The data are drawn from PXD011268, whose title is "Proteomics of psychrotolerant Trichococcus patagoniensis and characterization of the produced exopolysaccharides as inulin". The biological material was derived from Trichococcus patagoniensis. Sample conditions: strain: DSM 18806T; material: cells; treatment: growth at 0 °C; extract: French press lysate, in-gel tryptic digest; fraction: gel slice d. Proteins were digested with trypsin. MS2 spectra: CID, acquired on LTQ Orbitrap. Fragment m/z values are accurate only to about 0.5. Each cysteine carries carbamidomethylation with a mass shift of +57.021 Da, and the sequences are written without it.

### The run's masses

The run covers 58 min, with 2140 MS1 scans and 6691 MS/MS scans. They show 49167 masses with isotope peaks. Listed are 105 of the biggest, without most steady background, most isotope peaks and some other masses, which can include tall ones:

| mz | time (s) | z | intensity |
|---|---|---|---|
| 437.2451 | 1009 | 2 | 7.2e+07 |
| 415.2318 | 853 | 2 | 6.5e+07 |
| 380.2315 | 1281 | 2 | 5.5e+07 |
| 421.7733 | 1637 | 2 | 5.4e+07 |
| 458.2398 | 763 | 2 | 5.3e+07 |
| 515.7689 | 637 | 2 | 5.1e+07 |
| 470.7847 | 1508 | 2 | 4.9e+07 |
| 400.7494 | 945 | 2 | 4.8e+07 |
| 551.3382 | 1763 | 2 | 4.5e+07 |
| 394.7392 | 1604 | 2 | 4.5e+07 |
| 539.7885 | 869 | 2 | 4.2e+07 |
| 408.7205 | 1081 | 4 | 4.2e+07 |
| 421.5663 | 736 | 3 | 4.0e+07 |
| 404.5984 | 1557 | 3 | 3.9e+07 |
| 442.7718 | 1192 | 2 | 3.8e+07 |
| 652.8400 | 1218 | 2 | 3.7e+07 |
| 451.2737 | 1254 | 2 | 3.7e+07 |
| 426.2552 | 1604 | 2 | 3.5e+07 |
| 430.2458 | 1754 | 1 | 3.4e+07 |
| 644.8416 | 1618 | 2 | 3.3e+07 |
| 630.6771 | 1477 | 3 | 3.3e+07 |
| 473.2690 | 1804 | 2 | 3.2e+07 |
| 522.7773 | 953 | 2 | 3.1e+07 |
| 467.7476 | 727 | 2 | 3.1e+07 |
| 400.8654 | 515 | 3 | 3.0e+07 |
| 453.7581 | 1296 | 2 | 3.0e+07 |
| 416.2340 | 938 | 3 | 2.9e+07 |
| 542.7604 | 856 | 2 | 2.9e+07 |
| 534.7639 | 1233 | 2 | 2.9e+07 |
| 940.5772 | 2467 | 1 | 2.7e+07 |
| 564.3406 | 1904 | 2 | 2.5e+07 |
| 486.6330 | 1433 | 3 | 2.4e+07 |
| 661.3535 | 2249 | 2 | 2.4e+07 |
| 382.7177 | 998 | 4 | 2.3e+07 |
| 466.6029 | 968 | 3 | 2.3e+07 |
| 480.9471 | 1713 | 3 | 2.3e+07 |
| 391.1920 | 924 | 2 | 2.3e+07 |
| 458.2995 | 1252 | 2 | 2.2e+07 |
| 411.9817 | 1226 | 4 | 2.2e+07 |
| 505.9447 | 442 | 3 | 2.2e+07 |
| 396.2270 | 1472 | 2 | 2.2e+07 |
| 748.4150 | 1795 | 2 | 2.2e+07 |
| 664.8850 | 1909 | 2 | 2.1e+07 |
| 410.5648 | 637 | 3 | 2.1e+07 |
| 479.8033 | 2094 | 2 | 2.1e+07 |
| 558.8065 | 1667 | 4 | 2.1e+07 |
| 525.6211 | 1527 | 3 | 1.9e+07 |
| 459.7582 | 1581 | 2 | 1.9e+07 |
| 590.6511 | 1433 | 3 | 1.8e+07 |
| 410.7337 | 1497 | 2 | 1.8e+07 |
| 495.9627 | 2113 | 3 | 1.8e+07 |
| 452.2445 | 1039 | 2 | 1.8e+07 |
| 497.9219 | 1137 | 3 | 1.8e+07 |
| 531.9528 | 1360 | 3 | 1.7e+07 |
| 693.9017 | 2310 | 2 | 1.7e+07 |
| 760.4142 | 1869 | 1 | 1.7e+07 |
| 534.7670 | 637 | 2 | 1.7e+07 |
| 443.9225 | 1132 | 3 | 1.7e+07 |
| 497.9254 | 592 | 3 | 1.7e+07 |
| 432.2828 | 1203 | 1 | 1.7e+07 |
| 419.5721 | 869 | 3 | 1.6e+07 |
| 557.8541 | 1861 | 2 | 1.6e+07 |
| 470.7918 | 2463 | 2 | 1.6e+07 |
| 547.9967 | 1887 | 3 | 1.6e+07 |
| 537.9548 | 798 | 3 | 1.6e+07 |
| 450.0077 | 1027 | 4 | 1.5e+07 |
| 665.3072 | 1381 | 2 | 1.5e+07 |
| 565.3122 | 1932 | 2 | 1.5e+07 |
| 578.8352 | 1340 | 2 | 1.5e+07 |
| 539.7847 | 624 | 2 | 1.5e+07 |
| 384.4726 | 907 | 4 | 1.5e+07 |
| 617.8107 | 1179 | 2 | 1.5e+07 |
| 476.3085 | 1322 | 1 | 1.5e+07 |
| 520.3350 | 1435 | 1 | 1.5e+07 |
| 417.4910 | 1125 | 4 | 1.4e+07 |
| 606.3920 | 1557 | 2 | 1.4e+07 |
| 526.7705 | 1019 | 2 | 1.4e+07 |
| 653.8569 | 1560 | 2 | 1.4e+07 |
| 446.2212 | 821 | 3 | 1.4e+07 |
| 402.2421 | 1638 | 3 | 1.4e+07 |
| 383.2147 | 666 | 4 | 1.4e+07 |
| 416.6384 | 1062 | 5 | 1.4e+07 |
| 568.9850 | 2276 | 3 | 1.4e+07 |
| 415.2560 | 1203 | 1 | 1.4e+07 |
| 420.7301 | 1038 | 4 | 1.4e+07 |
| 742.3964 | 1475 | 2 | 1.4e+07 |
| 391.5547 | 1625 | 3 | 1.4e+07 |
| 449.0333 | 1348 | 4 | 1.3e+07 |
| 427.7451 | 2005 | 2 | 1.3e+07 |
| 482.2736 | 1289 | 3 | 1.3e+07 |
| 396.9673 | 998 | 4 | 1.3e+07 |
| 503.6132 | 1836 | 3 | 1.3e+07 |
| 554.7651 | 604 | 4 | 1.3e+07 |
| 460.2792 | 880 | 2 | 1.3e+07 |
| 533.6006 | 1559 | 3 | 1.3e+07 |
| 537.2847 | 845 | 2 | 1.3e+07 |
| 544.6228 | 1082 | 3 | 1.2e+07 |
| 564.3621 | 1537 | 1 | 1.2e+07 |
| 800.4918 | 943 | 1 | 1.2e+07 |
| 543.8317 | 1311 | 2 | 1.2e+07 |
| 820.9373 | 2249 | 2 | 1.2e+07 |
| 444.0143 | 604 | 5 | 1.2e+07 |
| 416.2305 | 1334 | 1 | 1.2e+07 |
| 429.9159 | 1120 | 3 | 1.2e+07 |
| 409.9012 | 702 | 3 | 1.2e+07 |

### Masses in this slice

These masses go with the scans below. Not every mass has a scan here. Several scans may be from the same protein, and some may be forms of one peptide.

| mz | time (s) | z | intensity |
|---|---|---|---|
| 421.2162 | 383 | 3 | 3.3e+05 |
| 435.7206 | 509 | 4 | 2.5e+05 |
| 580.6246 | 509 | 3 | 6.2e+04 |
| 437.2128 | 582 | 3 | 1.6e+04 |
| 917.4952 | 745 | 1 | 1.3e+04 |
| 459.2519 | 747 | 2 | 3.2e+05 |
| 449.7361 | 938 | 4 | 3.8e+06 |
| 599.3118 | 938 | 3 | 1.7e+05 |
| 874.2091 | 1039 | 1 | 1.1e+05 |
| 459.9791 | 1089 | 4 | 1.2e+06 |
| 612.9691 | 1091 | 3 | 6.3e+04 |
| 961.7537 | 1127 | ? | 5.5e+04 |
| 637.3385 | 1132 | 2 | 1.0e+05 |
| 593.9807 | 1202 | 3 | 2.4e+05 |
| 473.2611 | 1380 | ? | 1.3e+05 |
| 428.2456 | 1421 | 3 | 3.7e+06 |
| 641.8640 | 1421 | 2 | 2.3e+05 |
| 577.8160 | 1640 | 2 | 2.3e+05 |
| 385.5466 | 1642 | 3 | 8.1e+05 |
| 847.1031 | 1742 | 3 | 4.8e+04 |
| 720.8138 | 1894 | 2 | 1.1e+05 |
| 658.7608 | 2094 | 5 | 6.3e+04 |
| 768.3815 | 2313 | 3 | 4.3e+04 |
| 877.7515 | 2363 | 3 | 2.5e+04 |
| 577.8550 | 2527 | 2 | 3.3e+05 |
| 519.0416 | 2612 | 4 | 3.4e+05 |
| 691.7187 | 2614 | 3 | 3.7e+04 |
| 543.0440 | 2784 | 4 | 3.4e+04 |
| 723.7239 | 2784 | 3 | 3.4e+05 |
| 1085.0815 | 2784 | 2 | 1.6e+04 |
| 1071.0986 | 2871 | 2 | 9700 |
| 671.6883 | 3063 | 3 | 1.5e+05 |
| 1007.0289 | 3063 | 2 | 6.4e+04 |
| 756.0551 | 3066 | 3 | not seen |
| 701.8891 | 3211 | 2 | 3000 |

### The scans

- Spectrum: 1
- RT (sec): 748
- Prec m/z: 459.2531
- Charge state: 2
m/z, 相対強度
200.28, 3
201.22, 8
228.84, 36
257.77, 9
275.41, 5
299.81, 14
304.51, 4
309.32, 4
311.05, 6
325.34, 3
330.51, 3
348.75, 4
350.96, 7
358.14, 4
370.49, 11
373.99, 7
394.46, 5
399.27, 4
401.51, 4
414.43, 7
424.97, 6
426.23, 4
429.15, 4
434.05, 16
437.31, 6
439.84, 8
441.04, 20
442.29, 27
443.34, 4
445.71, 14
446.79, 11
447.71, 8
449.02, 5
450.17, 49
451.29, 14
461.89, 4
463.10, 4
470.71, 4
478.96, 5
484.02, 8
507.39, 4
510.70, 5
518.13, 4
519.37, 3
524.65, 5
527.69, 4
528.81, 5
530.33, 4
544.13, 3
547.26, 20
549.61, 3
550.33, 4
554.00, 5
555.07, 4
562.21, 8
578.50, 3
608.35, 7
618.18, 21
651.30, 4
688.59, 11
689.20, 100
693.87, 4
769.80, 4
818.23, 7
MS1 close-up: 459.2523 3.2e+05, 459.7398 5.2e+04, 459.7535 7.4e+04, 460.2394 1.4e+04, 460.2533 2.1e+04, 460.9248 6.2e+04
Rank 1: VEAALASEK
Estimated confidence: 99%
Annotated peaks: 228.84 b2; 299.81 b3; 434.05 y4; 450.17 prec-H2O²⁺; 484.02 b5; 547.26 y5; 618.18 y6; 689.20 y7; 818.23 y8

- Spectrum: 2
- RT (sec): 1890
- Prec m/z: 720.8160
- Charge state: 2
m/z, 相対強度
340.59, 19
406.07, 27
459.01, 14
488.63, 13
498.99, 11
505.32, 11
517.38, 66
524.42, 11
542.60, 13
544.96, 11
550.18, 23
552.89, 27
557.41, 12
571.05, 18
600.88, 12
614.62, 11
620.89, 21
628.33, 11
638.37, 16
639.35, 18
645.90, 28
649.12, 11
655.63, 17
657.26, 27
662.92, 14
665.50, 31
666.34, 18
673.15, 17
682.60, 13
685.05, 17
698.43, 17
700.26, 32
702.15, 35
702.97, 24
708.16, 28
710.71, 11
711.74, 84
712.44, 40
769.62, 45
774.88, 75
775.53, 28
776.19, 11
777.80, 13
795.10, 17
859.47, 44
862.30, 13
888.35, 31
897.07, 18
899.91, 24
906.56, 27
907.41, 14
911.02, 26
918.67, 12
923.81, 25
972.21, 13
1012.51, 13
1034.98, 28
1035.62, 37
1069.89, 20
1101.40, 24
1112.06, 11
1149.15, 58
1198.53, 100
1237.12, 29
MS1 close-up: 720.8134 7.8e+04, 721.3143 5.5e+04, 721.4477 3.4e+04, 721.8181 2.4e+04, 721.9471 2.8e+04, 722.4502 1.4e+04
Rank 1: CMNFLEEPTDGK
Estimated confidence: 99%
Annotated peaks: 406.07 b3; 498.99 y5-H2O; 517.38 y5; 552.89 b4; 649.12 b5-NH3; 711.74 prec-H2O²⁺; 712.44 prec-NH3²⁺; 774.88 y7; 795.10 b6; 888.35 y8; 1035.62 y9; 1149.15 y10; 1237.12 b10

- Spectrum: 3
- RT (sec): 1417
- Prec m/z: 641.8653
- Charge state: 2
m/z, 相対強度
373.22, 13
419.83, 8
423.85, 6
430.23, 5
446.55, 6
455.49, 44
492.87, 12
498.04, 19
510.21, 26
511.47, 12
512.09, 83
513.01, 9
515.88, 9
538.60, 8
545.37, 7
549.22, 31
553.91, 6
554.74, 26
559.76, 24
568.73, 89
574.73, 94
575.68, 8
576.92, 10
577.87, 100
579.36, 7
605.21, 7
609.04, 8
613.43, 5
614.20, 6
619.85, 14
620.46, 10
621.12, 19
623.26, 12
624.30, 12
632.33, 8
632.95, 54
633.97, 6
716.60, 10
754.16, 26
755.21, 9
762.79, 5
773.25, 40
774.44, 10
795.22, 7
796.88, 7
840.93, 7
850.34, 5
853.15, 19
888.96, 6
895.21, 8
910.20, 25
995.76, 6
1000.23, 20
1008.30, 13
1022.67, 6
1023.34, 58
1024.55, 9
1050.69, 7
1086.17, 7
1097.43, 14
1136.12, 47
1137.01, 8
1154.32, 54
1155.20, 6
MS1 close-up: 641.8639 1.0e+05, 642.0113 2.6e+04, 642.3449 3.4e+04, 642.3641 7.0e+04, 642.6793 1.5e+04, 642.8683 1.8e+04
Rank 1: KGPFVDEHLIK
Estimated confidence: 99%
Annotated peaks: 373.22 y3; 430.23 b4; 455.49 b8²⁺; 510.21 y4; 512.09 b9²⁺ or b5-NH3; 549.22 y9²⁺; 568.73 b10²⁺ or y10-H2O²⁺; 577.87 y10²⁺; 621.12 y5-H2O; 632.95 prec-H2O²⁺; 754.16 y6; 773.25 b7; 774.44 b7 13C; 853.15 y7; 910.20 b8; 1000.23 y8; 1023.34 b9; 1097.43 y9; 1154.32 y10; 1155.20 y10 13C

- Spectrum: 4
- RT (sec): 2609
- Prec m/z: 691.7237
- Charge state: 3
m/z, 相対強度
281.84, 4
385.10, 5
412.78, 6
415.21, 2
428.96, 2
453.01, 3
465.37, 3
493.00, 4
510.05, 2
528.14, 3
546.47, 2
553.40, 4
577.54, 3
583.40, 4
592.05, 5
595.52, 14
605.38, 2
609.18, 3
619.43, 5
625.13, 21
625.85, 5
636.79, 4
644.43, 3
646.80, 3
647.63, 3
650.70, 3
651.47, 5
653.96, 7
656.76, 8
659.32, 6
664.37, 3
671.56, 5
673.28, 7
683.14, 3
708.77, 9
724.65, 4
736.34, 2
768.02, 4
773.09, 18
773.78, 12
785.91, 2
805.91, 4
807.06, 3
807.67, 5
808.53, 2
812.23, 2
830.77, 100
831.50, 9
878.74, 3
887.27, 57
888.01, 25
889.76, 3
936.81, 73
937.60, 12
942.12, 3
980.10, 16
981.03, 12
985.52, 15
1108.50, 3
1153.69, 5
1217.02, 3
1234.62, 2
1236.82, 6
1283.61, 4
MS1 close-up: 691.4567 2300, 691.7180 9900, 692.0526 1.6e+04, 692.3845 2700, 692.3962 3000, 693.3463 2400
Rank 1: LSVIDEVQSTTTHFVLKR
Estimated confidence: 90%
Annotated peaks: 595.52 y10²⁺; 625.13 y16³⁺; 644.43 y5-H2O; 659.32 y11²⁺; 708.77 y12²⁺; 773.09 y13²⁺; 830.77 y14²⁺; 887.27 y15²⁺; 936.81 y16²⁺

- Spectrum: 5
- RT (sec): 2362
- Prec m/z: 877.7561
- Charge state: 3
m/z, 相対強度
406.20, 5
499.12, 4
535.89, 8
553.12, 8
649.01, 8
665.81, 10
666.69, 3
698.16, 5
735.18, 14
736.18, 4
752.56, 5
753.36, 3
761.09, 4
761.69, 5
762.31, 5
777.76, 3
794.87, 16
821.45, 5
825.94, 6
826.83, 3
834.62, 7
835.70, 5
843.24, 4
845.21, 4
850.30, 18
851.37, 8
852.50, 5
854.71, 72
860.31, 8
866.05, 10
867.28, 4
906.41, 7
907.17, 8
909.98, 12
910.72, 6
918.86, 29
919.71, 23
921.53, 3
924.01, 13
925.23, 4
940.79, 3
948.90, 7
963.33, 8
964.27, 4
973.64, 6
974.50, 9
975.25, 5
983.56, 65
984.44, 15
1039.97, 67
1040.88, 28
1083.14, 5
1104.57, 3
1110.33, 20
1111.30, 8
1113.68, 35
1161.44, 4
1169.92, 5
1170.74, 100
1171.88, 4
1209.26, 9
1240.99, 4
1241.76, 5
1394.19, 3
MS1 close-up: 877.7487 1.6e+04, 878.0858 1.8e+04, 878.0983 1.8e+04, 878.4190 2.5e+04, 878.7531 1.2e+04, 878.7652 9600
Rank 1: CMNFLEEPTDGKVFIDGTEVTTK
Estimated confidence: 99%
Annotated peaks: 553.12 b4; 649.01 b5-NH3; 665.81 b5; 666.69 b5 13C; 735.18 y7; 736.18 y7 13C; 761.09 b13²⁺; 794.87 b6; 834.62 b14²⁺; 850.30 y8; 851.37 y8 13C; 854.71 y16²⁺; 907.17 b7-NH3; 909.98 y17-H2O²⁺; 918.86 y17²⁺; 924.01 b7; 948.90 b16²⁺; 963.33 y9; 964.27 y9 13C; 974.50 y18-H2O²⁺; 983.56 y18²⁺; 1039.97 y19²⁺; 1110.33 y10; 1111.30 y10 13C; 1113.68 y20²⁺; 1170.74 y21²⁺; 1209.26 y11 or a10

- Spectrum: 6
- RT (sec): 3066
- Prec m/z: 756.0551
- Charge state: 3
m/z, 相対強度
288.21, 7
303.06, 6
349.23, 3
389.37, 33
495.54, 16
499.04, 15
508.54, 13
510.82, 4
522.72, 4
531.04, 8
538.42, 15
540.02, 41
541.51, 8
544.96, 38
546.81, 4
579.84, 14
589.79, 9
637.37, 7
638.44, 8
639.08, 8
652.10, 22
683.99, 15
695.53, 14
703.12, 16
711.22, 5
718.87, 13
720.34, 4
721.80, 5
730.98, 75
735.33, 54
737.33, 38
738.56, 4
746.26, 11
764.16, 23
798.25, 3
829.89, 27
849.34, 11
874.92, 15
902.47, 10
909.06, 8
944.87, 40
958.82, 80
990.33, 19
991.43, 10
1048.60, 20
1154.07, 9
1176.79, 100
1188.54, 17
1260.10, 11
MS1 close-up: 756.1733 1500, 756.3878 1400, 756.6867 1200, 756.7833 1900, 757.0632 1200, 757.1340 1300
Rank 1: VNEKDFEGAVPDLLM(ox)ELTTK isolated at M+1
Estimated confidence: 65%
Annotated peaks: 349.23 y3; 544.96 b10²⁺; 579.84 y10-H2O²⁺; 638.44 y11²⁺; 720.34 y6-H2O; 902.47 b16²⁺ or b8-NH3; 958.82 b17²⁺; 990.33 b9; 991.43 b9 13C; 1176.79 y10

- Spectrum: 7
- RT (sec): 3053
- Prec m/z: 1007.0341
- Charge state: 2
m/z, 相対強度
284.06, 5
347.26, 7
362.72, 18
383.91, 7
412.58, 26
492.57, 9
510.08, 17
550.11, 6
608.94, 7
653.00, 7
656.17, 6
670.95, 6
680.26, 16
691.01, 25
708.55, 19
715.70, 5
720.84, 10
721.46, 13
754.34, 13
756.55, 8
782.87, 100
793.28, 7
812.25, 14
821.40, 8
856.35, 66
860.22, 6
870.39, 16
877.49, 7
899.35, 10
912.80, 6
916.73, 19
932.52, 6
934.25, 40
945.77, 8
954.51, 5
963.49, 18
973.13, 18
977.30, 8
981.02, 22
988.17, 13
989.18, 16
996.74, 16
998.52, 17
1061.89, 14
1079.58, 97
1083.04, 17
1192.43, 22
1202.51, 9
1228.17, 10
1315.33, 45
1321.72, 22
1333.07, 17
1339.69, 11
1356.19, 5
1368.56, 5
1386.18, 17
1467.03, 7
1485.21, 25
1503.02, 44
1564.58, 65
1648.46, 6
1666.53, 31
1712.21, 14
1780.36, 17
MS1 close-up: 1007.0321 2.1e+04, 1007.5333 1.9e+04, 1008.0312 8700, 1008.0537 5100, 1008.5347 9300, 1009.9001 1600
Rank 1: STIFPQFIGQTIAVYDGR
Estimated confidence: 99%
Annotated peaks: 284.06 b3-H2O; 510.08 y4; 608.94 y5; 656.17 b6-H2O; 680.26 y6; 782.87 y14²⁺; 821.40 b7; 856.35 y15²⁺; 912.80 y16²⁺; 934.25 b8; 954.51 y17-H2O²⁺; 963.49 y17²⁺; 973.13 b9-H2O; 1079.58 y10; 1192.43 y11; 1202.51 b11-H2O; 1339.69 y12; 1564.58 y14; 1666.53 b15

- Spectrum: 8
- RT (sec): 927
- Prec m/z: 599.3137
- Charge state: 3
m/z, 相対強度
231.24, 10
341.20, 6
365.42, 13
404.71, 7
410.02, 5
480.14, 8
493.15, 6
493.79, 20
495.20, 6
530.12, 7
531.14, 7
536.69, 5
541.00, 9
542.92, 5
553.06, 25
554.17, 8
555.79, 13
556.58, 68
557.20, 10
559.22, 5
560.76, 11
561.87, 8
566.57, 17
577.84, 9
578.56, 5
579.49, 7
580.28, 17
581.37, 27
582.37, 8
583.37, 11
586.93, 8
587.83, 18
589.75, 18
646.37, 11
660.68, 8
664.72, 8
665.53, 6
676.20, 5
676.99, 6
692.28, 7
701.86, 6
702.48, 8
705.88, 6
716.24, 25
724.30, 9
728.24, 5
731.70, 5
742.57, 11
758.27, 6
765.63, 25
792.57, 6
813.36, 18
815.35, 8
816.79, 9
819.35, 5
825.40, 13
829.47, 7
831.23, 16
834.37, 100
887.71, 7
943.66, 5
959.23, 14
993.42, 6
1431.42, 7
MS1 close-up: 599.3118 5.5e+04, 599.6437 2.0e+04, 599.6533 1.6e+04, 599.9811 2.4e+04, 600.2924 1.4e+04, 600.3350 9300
Rank 1: KHVPVYIQEDM(ox)VGHK
Estimated confidence: 99%
Annotated peaks: 341.20 y3; 365.42 b9³⁺ or b3; 480.14 y8²⁺; 536.69 y9²⁺; 556.58 y14³⁺; 716.24 y12²⁺; 724.30 b6; 728.24 b12²⁺; 765.63 y13²⁺; 816.79 b14-NH3²⁺ or b14-H2O²⁺; 819.35 b7-H2O; 825.40 b14²⁺ or y14-H2O²⁺; 831.23 y7; 834.37 y14²⁺; 959.23 y8; 1431.42 y12

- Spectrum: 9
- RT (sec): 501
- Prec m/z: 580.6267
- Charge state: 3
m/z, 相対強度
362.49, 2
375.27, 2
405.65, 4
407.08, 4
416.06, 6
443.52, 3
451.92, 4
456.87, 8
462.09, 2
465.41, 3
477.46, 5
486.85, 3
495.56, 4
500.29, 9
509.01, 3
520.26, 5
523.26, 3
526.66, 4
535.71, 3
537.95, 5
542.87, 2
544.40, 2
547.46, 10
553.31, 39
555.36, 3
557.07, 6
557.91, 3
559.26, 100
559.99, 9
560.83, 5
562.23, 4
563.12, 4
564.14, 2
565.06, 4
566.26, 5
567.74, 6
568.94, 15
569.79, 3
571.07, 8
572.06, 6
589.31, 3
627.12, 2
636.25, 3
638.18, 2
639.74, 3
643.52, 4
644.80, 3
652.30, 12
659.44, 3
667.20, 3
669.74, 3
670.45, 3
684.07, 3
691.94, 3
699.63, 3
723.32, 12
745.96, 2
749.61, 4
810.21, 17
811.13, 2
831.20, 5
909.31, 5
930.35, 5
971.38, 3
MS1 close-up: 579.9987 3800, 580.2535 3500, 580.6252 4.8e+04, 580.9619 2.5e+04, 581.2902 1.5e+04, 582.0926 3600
Rank 1: QLRQASM(ox)VSASDM(ox)KR
Estimated confidence: 99%
Annotated peaks: 456.87 b8-H2O²⁺; 500.29 b9-H2O²⁺ or y13³⁺; 565.06 y4; 652.30 y5; 723.32 y6; 810.21 y7; 811.13 y7 13C; 909.31 y8; 930.35 b8

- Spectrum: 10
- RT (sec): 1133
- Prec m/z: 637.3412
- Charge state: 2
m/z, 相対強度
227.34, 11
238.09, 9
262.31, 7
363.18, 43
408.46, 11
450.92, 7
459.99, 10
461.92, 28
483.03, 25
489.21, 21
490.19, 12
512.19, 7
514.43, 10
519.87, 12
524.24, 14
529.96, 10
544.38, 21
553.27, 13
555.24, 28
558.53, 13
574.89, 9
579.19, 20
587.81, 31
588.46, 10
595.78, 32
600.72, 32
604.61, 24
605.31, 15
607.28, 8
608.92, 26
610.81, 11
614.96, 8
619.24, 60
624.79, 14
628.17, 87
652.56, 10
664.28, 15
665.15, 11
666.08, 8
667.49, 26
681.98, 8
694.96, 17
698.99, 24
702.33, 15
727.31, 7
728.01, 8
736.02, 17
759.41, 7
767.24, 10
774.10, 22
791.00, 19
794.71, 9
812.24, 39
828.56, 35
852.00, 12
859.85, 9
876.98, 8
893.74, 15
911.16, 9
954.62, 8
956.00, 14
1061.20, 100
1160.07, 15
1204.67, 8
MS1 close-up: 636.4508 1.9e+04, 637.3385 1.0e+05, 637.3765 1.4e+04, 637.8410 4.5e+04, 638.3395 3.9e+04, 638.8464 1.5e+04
Rank 1: VLDNQEIVSEK
Estimated confidence: 95%
Annotated peaks: 363.18 y3; 461.92 y4; 574.89 y5; 587.81 y10²⁺; 628.17 prec-H2O²⁺; 681.98 b6-NH3; 698.99 b6; 812.24 b7; 911.16 b8; 1061.20 y9

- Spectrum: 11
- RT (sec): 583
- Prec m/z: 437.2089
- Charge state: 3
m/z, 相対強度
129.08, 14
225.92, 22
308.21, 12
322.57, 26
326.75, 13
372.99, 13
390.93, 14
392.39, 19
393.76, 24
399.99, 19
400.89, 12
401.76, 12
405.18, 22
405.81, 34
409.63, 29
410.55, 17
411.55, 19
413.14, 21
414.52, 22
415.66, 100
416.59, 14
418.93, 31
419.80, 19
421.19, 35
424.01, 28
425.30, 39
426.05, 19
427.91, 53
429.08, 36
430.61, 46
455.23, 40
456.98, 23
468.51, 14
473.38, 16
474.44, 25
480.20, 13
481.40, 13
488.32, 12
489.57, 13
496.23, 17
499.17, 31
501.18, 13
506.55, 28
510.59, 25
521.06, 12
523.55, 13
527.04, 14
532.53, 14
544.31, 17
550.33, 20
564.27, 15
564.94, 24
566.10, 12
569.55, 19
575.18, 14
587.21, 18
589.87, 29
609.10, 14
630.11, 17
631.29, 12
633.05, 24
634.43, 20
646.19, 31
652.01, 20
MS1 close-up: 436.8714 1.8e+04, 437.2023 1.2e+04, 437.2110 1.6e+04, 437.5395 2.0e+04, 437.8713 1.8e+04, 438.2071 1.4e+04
Rank 1: (pyro)-QASMVSASDM(ox)KR
Estimated confidence: 85%
Annotated peaks: 405.81 y7²⁺; 430.61 b9²⁺; 455.23 y8²⁺; 521.06 y9²⁺; 564.27 y10²⁺; 587.21 b6

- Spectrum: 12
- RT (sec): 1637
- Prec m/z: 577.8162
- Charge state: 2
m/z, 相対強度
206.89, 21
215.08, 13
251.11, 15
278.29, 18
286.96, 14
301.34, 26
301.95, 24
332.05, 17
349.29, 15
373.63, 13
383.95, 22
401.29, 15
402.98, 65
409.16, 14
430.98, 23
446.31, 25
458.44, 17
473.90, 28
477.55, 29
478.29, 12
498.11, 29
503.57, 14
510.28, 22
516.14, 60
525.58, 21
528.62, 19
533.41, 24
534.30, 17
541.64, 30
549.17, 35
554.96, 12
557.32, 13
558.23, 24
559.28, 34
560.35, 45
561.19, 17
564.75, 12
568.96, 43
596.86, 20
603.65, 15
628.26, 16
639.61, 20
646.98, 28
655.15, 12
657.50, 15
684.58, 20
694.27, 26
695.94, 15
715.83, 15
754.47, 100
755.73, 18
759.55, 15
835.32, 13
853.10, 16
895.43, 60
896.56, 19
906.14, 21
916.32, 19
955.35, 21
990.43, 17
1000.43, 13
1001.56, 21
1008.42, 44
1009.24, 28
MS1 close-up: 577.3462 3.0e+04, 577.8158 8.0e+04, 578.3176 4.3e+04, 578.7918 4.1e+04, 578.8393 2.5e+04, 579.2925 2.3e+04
Against scan 3, the neutral mass is about 128.10 Da lighter. Shared peaks include scan 3's y4, y6, y8 and y9²⁺. Shifted by that mass: scan 3's b4 to 301.95 (b3 here), b9 to 895.43 (b8 here).
Rank 1: GPFVDEHLIK
Estimated confidence: 99%
Annotated peaks: 301.95 b3; 401.29 b4; 498.11 b5-H2O; 510.28 y4; 516.14 b5; 549.17 y9²⁺; 568.96 prec-H2O²⁺; 754.47 y6; 895.43 b8; 896.56 b8 13C; 990.43 b9-H2O; 1000.43 y8; 1008.42 b9; 1009.24 b9 13C

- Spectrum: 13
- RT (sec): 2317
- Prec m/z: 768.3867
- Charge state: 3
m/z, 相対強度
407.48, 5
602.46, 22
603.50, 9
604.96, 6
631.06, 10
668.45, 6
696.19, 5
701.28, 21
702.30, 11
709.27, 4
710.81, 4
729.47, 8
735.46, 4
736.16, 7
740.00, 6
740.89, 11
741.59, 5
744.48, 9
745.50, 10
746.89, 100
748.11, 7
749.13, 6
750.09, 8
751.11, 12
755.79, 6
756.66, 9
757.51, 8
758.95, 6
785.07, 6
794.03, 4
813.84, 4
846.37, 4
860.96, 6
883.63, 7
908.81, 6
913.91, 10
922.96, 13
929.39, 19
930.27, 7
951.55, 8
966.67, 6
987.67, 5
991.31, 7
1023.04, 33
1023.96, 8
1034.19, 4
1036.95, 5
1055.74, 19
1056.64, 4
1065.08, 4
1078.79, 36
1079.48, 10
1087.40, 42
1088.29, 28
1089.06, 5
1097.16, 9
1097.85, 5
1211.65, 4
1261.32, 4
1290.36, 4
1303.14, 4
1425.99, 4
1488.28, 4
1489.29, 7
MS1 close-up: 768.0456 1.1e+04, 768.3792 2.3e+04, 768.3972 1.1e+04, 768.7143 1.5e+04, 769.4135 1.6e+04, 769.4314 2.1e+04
Rank 1: KEAEEM(ox)AYEYLDIVGLREK isolated at M+1
Estimated confidence: 99%
Annotated peaks: 602.46 y5; 631.06 b10²⁺; 701.28 y6; 702.30 y6 13C; 740.89 y12-NH3²⁺ or y12-H2O²⁺; 744.48 b12²⁺; 785.07 y13²⁺; 913.91 y15-H2O²⁺; 922.96 y15²⁺; 929.39 y8; 930.27 y8 13C; 1023.04 y17²⁺; 1078.79 b18²⁺; 1087.40 y18²⁺; 1097.16 b9

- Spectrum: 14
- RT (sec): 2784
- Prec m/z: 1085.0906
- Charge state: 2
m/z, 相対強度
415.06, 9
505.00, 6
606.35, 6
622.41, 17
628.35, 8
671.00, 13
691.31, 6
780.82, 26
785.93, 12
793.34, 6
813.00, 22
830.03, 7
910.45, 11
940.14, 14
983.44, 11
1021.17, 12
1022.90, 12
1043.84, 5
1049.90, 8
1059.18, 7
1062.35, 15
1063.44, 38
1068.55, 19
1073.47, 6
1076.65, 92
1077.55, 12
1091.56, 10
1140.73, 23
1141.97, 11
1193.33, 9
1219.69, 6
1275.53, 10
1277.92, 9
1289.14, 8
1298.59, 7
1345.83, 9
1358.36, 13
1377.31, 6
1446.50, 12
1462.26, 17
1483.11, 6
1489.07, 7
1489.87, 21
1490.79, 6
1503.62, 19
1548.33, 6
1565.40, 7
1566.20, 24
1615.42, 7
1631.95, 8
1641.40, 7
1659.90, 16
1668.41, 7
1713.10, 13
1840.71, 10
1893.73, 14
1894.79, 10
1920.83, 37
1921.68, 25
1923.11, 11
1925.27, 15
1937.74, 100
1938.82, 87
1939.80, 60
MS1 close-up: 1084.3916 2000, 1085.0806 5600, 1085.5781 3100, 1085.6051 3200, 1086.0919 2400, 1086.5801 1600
Rank 1: RSTIFPQFIGQTIAVYDGR
Estimated confidence: 90%
Annotated peaks: 780.82 b14²⁺; 793.34 y7; 1073.47 b9-NH3; 1275.53 b11; 1489.87 b13; 1490.79 b13 13C; 1631.95 a15; 1659.90 b15; 1920.83 b17-NH3; 1921.68 b17-NH3 13C; 1937.74 b17; 1938.82 b17 13C

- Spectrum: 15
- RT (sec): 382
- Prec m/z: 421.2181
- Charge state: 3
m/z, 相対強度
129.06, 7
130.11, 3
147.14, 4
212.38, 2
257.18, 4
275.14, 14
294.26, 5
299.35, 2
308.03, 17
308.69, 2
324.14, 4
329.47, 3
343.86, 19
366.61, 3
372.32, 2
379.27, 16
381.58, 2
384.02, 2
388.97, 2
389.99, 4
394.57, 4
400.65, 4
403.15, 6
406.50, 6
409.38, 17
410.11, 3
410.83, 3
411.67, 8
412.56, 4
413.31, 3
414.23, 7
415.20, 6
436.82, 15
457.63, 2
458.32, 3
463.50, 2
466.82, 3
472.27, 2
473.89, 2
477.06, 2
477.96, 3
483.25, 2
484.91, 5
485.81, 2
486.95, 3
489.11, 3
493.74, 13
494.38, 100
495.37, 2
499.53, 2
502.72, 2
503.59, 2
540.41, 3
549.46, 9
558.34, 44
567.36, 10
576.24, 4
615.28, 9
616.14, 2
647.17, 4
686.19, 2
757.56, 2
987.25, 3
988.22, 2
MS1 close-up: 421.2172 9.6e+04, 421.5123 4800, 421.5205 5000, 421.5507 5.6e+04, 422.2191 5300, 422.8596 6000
Rank 1: TYRGHAADDKK
Estimated confidence: 99%
Annotated peaks: 147.14 y1; 257.18 y2-H2O; 275.14 y2; 308.03 b5²⁺; 343.86 b6²⁺; 379.27 b7²⁺; 403.15 b3-H2O; 436.82 b8²⁺; 494.38 b9²⁺; 549.46 b10-H2O²⁺; 558.34 b10²⁺; 576.24 y5; 615.28 b5; 616.14 b5 13C; 647.17 y6; 686.19 b6; 987.25 b9; 988.22 b9 13C

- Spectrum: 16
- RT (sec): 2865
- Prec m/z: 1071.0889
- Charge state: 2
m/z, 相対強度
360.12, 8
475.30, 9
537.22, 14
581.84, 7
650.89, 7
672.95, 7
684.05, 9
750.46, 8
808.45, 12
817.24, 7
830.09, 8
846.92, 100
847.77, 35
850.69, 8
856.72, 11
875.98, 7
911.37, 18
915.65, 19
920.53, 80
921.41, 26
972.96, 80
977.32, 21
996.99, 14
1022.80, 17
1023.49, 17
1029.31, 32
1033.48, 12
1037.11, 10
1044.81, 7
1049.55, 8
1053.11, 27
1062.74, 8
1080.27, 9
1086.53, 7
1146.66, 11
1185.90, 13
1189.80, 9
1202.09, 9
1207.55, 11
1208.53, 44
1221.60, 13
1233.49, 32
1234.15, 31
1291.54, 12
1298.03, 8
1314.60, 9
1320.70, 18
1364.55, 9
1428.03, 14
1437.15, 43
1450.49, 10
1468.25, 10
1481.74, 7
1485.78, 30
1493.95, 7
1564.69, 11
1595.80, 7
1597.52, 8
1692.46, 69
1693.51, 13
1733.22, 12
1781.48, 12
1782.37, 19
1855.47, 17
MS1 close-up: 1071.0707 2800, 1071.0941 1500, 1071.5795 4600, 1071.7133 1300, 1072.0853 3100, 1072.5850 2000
Compared with scan 7, the neutral mass is about 128.11 Da heavier. Shifted by that mass, divided by the ion's charge: that scan's y6 to 808.45 (y7 here), y10 to 1207.55 (y11 here), y11 to 1320.70 (y12 here), y14²⁺ to 846.92 (y15²⁺ here), y15²⁺ to 920.53 (y16²⁺ here).
Rank 1: STIFPQFIGQTIAVYDGRK
Estimated confidence: 99%
Annotated peaks: 360.12 y3; 475.30 y4; 808.45 y7; 846.92 y15²⁺; 920.53 y16²⁺; 977.32 y17²⁺; 1207.55 y11; 1320.70 y12; 1485.78 b14-H2O; 1595.80 y14

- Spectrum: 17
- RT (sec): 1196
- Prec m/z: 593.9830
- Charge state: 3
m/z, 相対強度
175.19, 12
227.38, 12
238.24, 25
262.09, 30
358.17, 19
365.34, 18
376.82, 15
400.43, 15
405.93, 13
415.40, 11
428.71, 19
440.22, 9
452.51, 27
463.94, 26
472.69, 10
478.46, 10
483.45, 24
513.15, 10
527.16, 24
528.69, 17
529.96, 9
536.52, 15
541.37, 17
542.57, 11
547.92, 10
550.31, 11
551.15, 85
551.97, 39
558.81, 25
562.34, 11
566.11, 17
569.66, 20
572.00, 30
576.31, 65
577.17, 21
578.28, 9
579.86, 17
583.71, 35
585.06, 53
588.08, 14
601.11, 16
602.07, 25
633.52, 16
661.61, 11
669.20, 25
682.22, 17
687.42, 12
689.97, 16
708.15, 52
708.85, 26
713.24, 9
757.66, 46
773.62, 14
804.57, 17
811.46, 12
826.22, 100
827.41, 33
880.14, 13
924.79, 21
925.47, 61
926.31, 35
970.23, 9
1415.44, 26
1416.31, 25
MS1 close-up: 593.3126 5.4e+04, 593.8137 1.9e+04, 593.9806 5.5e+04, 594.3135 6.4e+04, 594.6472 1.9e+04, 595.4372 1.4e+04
Against scan 8, the neutral mass is about 15.99 Da lighter. Moved by the same mass, divided by the ion's charge: scan 8's y9²⁺ to 528.69, y12²⁺ to 708.15, y13²⁺ to 757.66, y14²⁺ to 826.22.
Rank 1: KHVPVYIQEDMVGHK
Estimated confidence: 98%
Annotated peaks: 238.24 a2; 365.34 b3; 440.22 y4; 472.69 y8²⁺ or y12³⁺; 483.45 b8²⁺; 528.69 y9²⁺; 547.92 b9²⁺; 588.08 prec-H2O³⁺; 708.15 y12²⁺; 757.66 y13²⁺; 826.22 y14²⁺

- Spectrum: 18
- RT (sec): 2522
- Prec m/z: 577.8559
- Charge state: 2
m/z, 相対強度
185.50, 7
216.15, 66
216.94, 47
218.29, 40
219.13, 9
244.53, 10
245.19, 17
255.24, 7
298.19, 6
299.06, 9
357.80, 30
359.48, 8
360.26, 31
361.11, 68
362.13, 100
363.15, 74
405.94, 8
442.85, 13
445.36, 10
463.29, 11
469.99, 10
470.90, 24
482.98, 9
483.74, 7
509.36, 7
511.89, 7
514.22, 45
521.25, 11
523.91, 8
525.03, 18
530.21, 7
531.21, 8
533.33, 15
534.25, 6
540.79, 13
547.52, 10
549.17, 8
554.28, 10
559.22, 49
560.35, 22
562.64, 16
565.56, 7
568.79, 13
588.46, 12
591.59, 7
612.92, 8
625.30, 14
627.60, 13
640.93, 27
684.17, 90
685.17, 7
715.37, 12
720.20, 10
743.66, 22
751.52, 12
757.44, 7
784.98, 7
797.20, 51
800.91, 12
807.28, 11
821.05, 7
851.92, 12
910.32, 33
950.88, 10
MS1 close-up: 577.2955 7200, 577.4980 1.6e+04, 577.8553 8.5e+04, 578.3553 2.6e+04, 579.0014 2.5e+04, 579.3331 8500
Rank 1: LMILGIPNVGK
Estimated confidence: 99%
Annotated peaks: 357.80 b3; 470.90 b4; 514.22 y5; 521.25 y10²⁺; 568.79 prec-H2O²⁺; 684.17 y7; 685.17 y7 13C; 720.20 b7-H2O; 797.20 y8; 910.32 y9

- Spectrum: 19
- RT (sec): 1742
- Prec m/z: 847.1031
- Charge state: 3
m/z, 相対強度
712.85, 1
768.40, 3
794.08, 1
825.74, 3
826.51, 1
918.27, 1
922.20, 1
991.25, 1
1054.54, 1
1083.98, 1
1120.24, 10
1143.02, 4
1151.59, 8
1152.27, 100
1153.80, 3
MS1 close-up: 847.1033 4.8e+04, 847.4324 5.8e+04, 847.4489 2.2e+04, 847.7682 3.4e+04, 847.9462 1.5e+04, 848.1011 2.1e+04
Rank 1: HVPVYIQEDM(ox)VGHKLGEFAPTR
Estimated confidence: 60%
Annotated peaks: 768.40 y20³⁺; 825.74 b14²⁺; 1143.02 y20-H2O²⁺; 1152.27 y20²⁺

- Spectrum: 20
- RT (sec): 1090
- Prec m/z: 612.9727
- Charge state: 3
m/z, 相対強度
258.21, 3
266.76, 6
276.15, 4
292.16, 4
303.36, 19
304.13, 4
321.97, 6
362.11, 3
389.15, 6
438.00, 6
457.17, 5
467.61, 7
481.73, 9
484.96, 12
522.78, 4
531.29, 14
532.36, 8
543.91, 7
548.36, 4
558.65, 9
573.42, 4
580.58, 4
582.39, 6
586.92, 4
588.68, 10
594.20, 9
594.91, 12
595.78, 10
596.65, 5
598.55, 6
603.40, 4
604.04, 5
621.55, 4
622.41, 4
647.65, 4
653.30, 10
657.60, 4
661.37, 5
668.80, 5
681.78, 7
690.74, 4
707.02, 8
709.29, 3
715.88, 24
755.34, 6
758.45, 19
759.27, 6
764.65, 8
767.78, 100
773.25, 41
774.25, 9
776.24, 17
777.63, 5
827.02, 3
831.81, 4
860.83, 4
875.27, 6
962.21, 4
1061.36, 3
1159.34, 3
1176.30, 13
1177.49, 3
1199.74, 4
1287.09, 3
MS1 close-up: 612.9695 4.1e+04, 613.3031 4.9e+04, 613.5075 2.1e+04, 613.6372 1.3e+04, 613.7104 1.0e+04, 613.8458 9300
Rank 1: YKDHGTLFVDEGGDKR
Estimated confidence: 99%
Annotated peaks: 292.16 b2; 303.36 y2; 457.17 y4-H2O; 481.73 b8²⁺; 531.29 b9²⁺; 558.65 y15³⁺; 588.68 b10²⁺; 653.30 b11²⁺; 661.37 y6; 681.78 b12²⁺; 715.88 y13²⁺; 764.65 y14-H2O²⁺ or y14-NH3²⁺; 767.78 b14²⁺; 773.25 y14²⁺; 776.24 y7; 831.81 b15²⁺; 875.27 y8; 1061.36 b9; 1176.30 b10; 1177.49 b10 13C

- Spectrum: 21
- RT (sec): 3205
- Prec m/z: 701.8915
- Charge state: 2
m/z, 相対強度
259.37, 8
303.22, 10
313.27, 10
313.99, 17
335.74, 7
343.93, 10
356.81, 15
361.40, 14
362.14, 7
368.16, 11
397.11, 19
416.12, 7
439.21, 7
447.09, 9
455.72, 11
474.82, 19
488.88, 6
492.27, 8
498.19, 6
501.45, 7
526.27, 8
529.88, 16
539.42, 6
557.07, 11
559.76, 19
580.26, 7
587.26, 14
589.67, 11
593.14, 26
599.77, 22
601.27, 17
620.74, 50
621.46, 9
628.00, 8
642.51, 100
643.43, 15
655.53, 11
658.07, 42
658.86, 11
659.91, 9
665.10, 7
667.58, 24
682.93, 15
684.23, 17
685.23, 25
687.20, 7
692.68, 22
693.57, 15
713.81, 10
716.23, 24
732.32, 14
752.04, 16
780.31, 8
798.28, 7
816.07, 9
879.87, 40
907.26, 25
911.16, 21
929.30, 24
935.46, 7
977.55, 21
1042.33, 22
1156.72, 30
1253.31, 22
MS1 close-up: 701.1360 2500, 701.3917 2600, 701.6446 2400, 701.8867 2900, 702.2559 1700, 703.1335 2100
Rank 1: M(ox)VDLVIELLDAR
Estimated confidence: 99%
Annotated peaks: 343.93 b3-H2O or y3-NH3; 362.14 b3; 447.09 a4; 474.82 b4; 587.26 y5; 687.20 b6; 692.68 prec-H2O²⁺; 716.23 y6; 798.28 b7-H2O; 816.07 b7; 929.30 b8; 1042.33 b9; 1156.72 y10

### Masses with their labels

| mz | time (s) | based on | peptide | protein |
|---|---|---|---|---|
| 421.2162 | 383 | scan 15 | TYRGHAADDKK | rpsS |
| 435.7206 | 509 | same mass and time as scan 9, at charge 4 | QLRQASM(ox)VSASDM(ox)KR | rpmI |
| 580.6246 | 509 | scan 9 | QLRQASM(ox)VSASDM(ox)KR | rpmI |
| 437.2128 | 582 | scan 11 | (pyro)-QASMVSASDM(ox)KR | rpmI |
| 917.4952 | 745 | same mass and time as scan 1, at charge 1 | VEAALASEK | rpsS |
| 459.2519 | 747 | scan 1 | VEAALASEK | rpsS |
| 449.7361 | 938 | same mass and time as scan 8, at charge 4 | KHVPVYIQEDM(ox)VGHK | rpsS |
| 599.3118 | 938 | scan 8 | KHVPVYIQEDM(ox)VGHK | rpsS |
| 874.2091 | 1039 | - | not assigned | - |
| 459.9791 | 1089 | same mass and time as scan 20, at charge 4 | YKDHGTLFVDEGGDKR | AsnC family transcriptional regulator (A0A2T5IPG7) |
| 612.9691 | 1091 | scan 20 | YKDHGTLFVDEGGDKR | AsnC family transcriptional regulator (A0A2T5IPG7) |
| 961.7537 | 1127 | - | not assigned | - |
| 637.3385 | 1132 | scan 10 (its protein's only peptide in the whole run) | VLDNQEIVSEK | Glycosyltransferase involved in cell wall biosynthesis (A0A2T5IQE4) (rests on one peptide) |
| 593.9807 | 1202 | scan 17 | KHVPVYIQEDMVGHK | rpsS |
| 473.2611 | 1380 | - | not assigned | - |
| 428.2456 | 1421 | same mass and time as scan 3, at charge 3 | KGPFVDEHLIK | rpsS |
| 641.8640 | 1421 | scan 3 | KGPFVDEHLIK | rpsS |
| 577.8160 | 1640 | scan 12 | GPFVDEHLIK | rpsS |
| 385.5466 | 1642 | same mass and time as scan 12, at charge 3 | GPFVDEHLIK | rpsS |
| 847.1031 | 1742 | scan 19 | HVPVYIQEDM(ox)VGHKLGEFAPTR (uncertain) | rpsS, if the peptide is right |
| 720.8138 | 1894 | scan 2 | CMNFLEEPTDGK | Putative glutamine transport system ATP-binding protein (A0A2T5IHM0) |
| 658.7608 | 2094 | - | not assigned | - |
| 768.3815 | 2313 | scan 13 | KEAEEM(ox)AYEYLDIVGLREK isolated at M+1 | Putative glutamine transport system ATP-binding protein (A0A2T5IHM0) |
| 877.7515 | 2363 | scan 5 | CMNFLEEPTDGKVFIDGTEVTTK | Putative glutamine transport system ATP-binding protein (A0A2T5IHM0) |
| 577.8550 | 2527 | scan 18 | LMILGIPNVGK | Ribosome biogenesis GTPase A (A0A2T5IKU9) |
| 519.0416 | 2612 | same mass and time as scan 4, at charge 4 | LSVIDEVQSTTTHFVLKR | AsnC family transcriptional regulator (A0A2T5IPG7) |
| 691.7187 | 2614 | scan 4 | LSVIDEVQSTTTHFVLKR | AsnC family transcriptional regulator (A0A2T5IPG7) |
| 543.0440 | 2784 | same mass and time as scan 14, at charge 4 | RSTIFPQFIGQTIAVYDGR | rpsS |
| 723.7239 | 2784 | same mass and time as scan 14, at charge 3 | RSTIFPQFIGQTIAVYDGR | rpsS |
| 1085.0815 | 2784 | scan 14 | RSTIFPQFIGQTIAVYDGR | rpsS |
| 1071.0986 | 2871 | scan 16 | STIFPQFIGQTIAVYDGRK | rpsS |
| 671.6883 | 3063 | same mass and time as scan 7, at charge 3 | STIFPQFIGQTIAVYDGR | rpsS |
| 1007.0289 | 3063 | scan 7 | STIFPQFIGQTIAVYDGR | rpsS |
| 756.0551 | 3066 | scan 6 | VNEKDFEGAVPDLLM(ox)ELTTK isolated at M+1 (uncertain) | Ribosome biogenesis GTPase A (A0A2T5IKU9), if the peptide is right |
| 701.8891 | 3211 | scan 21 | M(ox)VDLVIELLDAR | Ribosome biogenesis GTPase A (A0A2T5IKU9) |

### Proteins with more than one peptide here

- Scans 1, 3, 7, 8, 12, 14, 15, 16 and 17: 8 peptides of Small ribosomal subunit protein uS19 (rpsS, A0A2T5IP91). These scans cover residues 7-17, 19-27, 37-70 and 79-89 of its 93 residues. Scan 19 may belong here too.
- Scans 2, 5 and 13: 3 peptides of Putative glutamine transport system ATP-binding protein (C8U37_11424, A0A2T5IHM0). These scans cover residues 46-68 and 110-128 of its 240 residues.
- Scans 4 and 20: 2 peptides of AsnC family transcriptional regulator (C8U37_103101, A0A2T5IPG7). These scans cover residues 126-159 of its 164 residues.
- Scans 9 and 11: 2 peptides of Large ribosomal subunit protein bL35 (rpmI, A0A2T5IR04). These scans cover residues 43-57 of its 66 residues.
- Scans 18 and 21: 2 peptides of Ribosome biogenesis GTPase A (C8U37_10814, A0A2T5IKU9). These scans cover residues 23-34 and 125-135 of its 292 residues. Scan 6 may belong here too.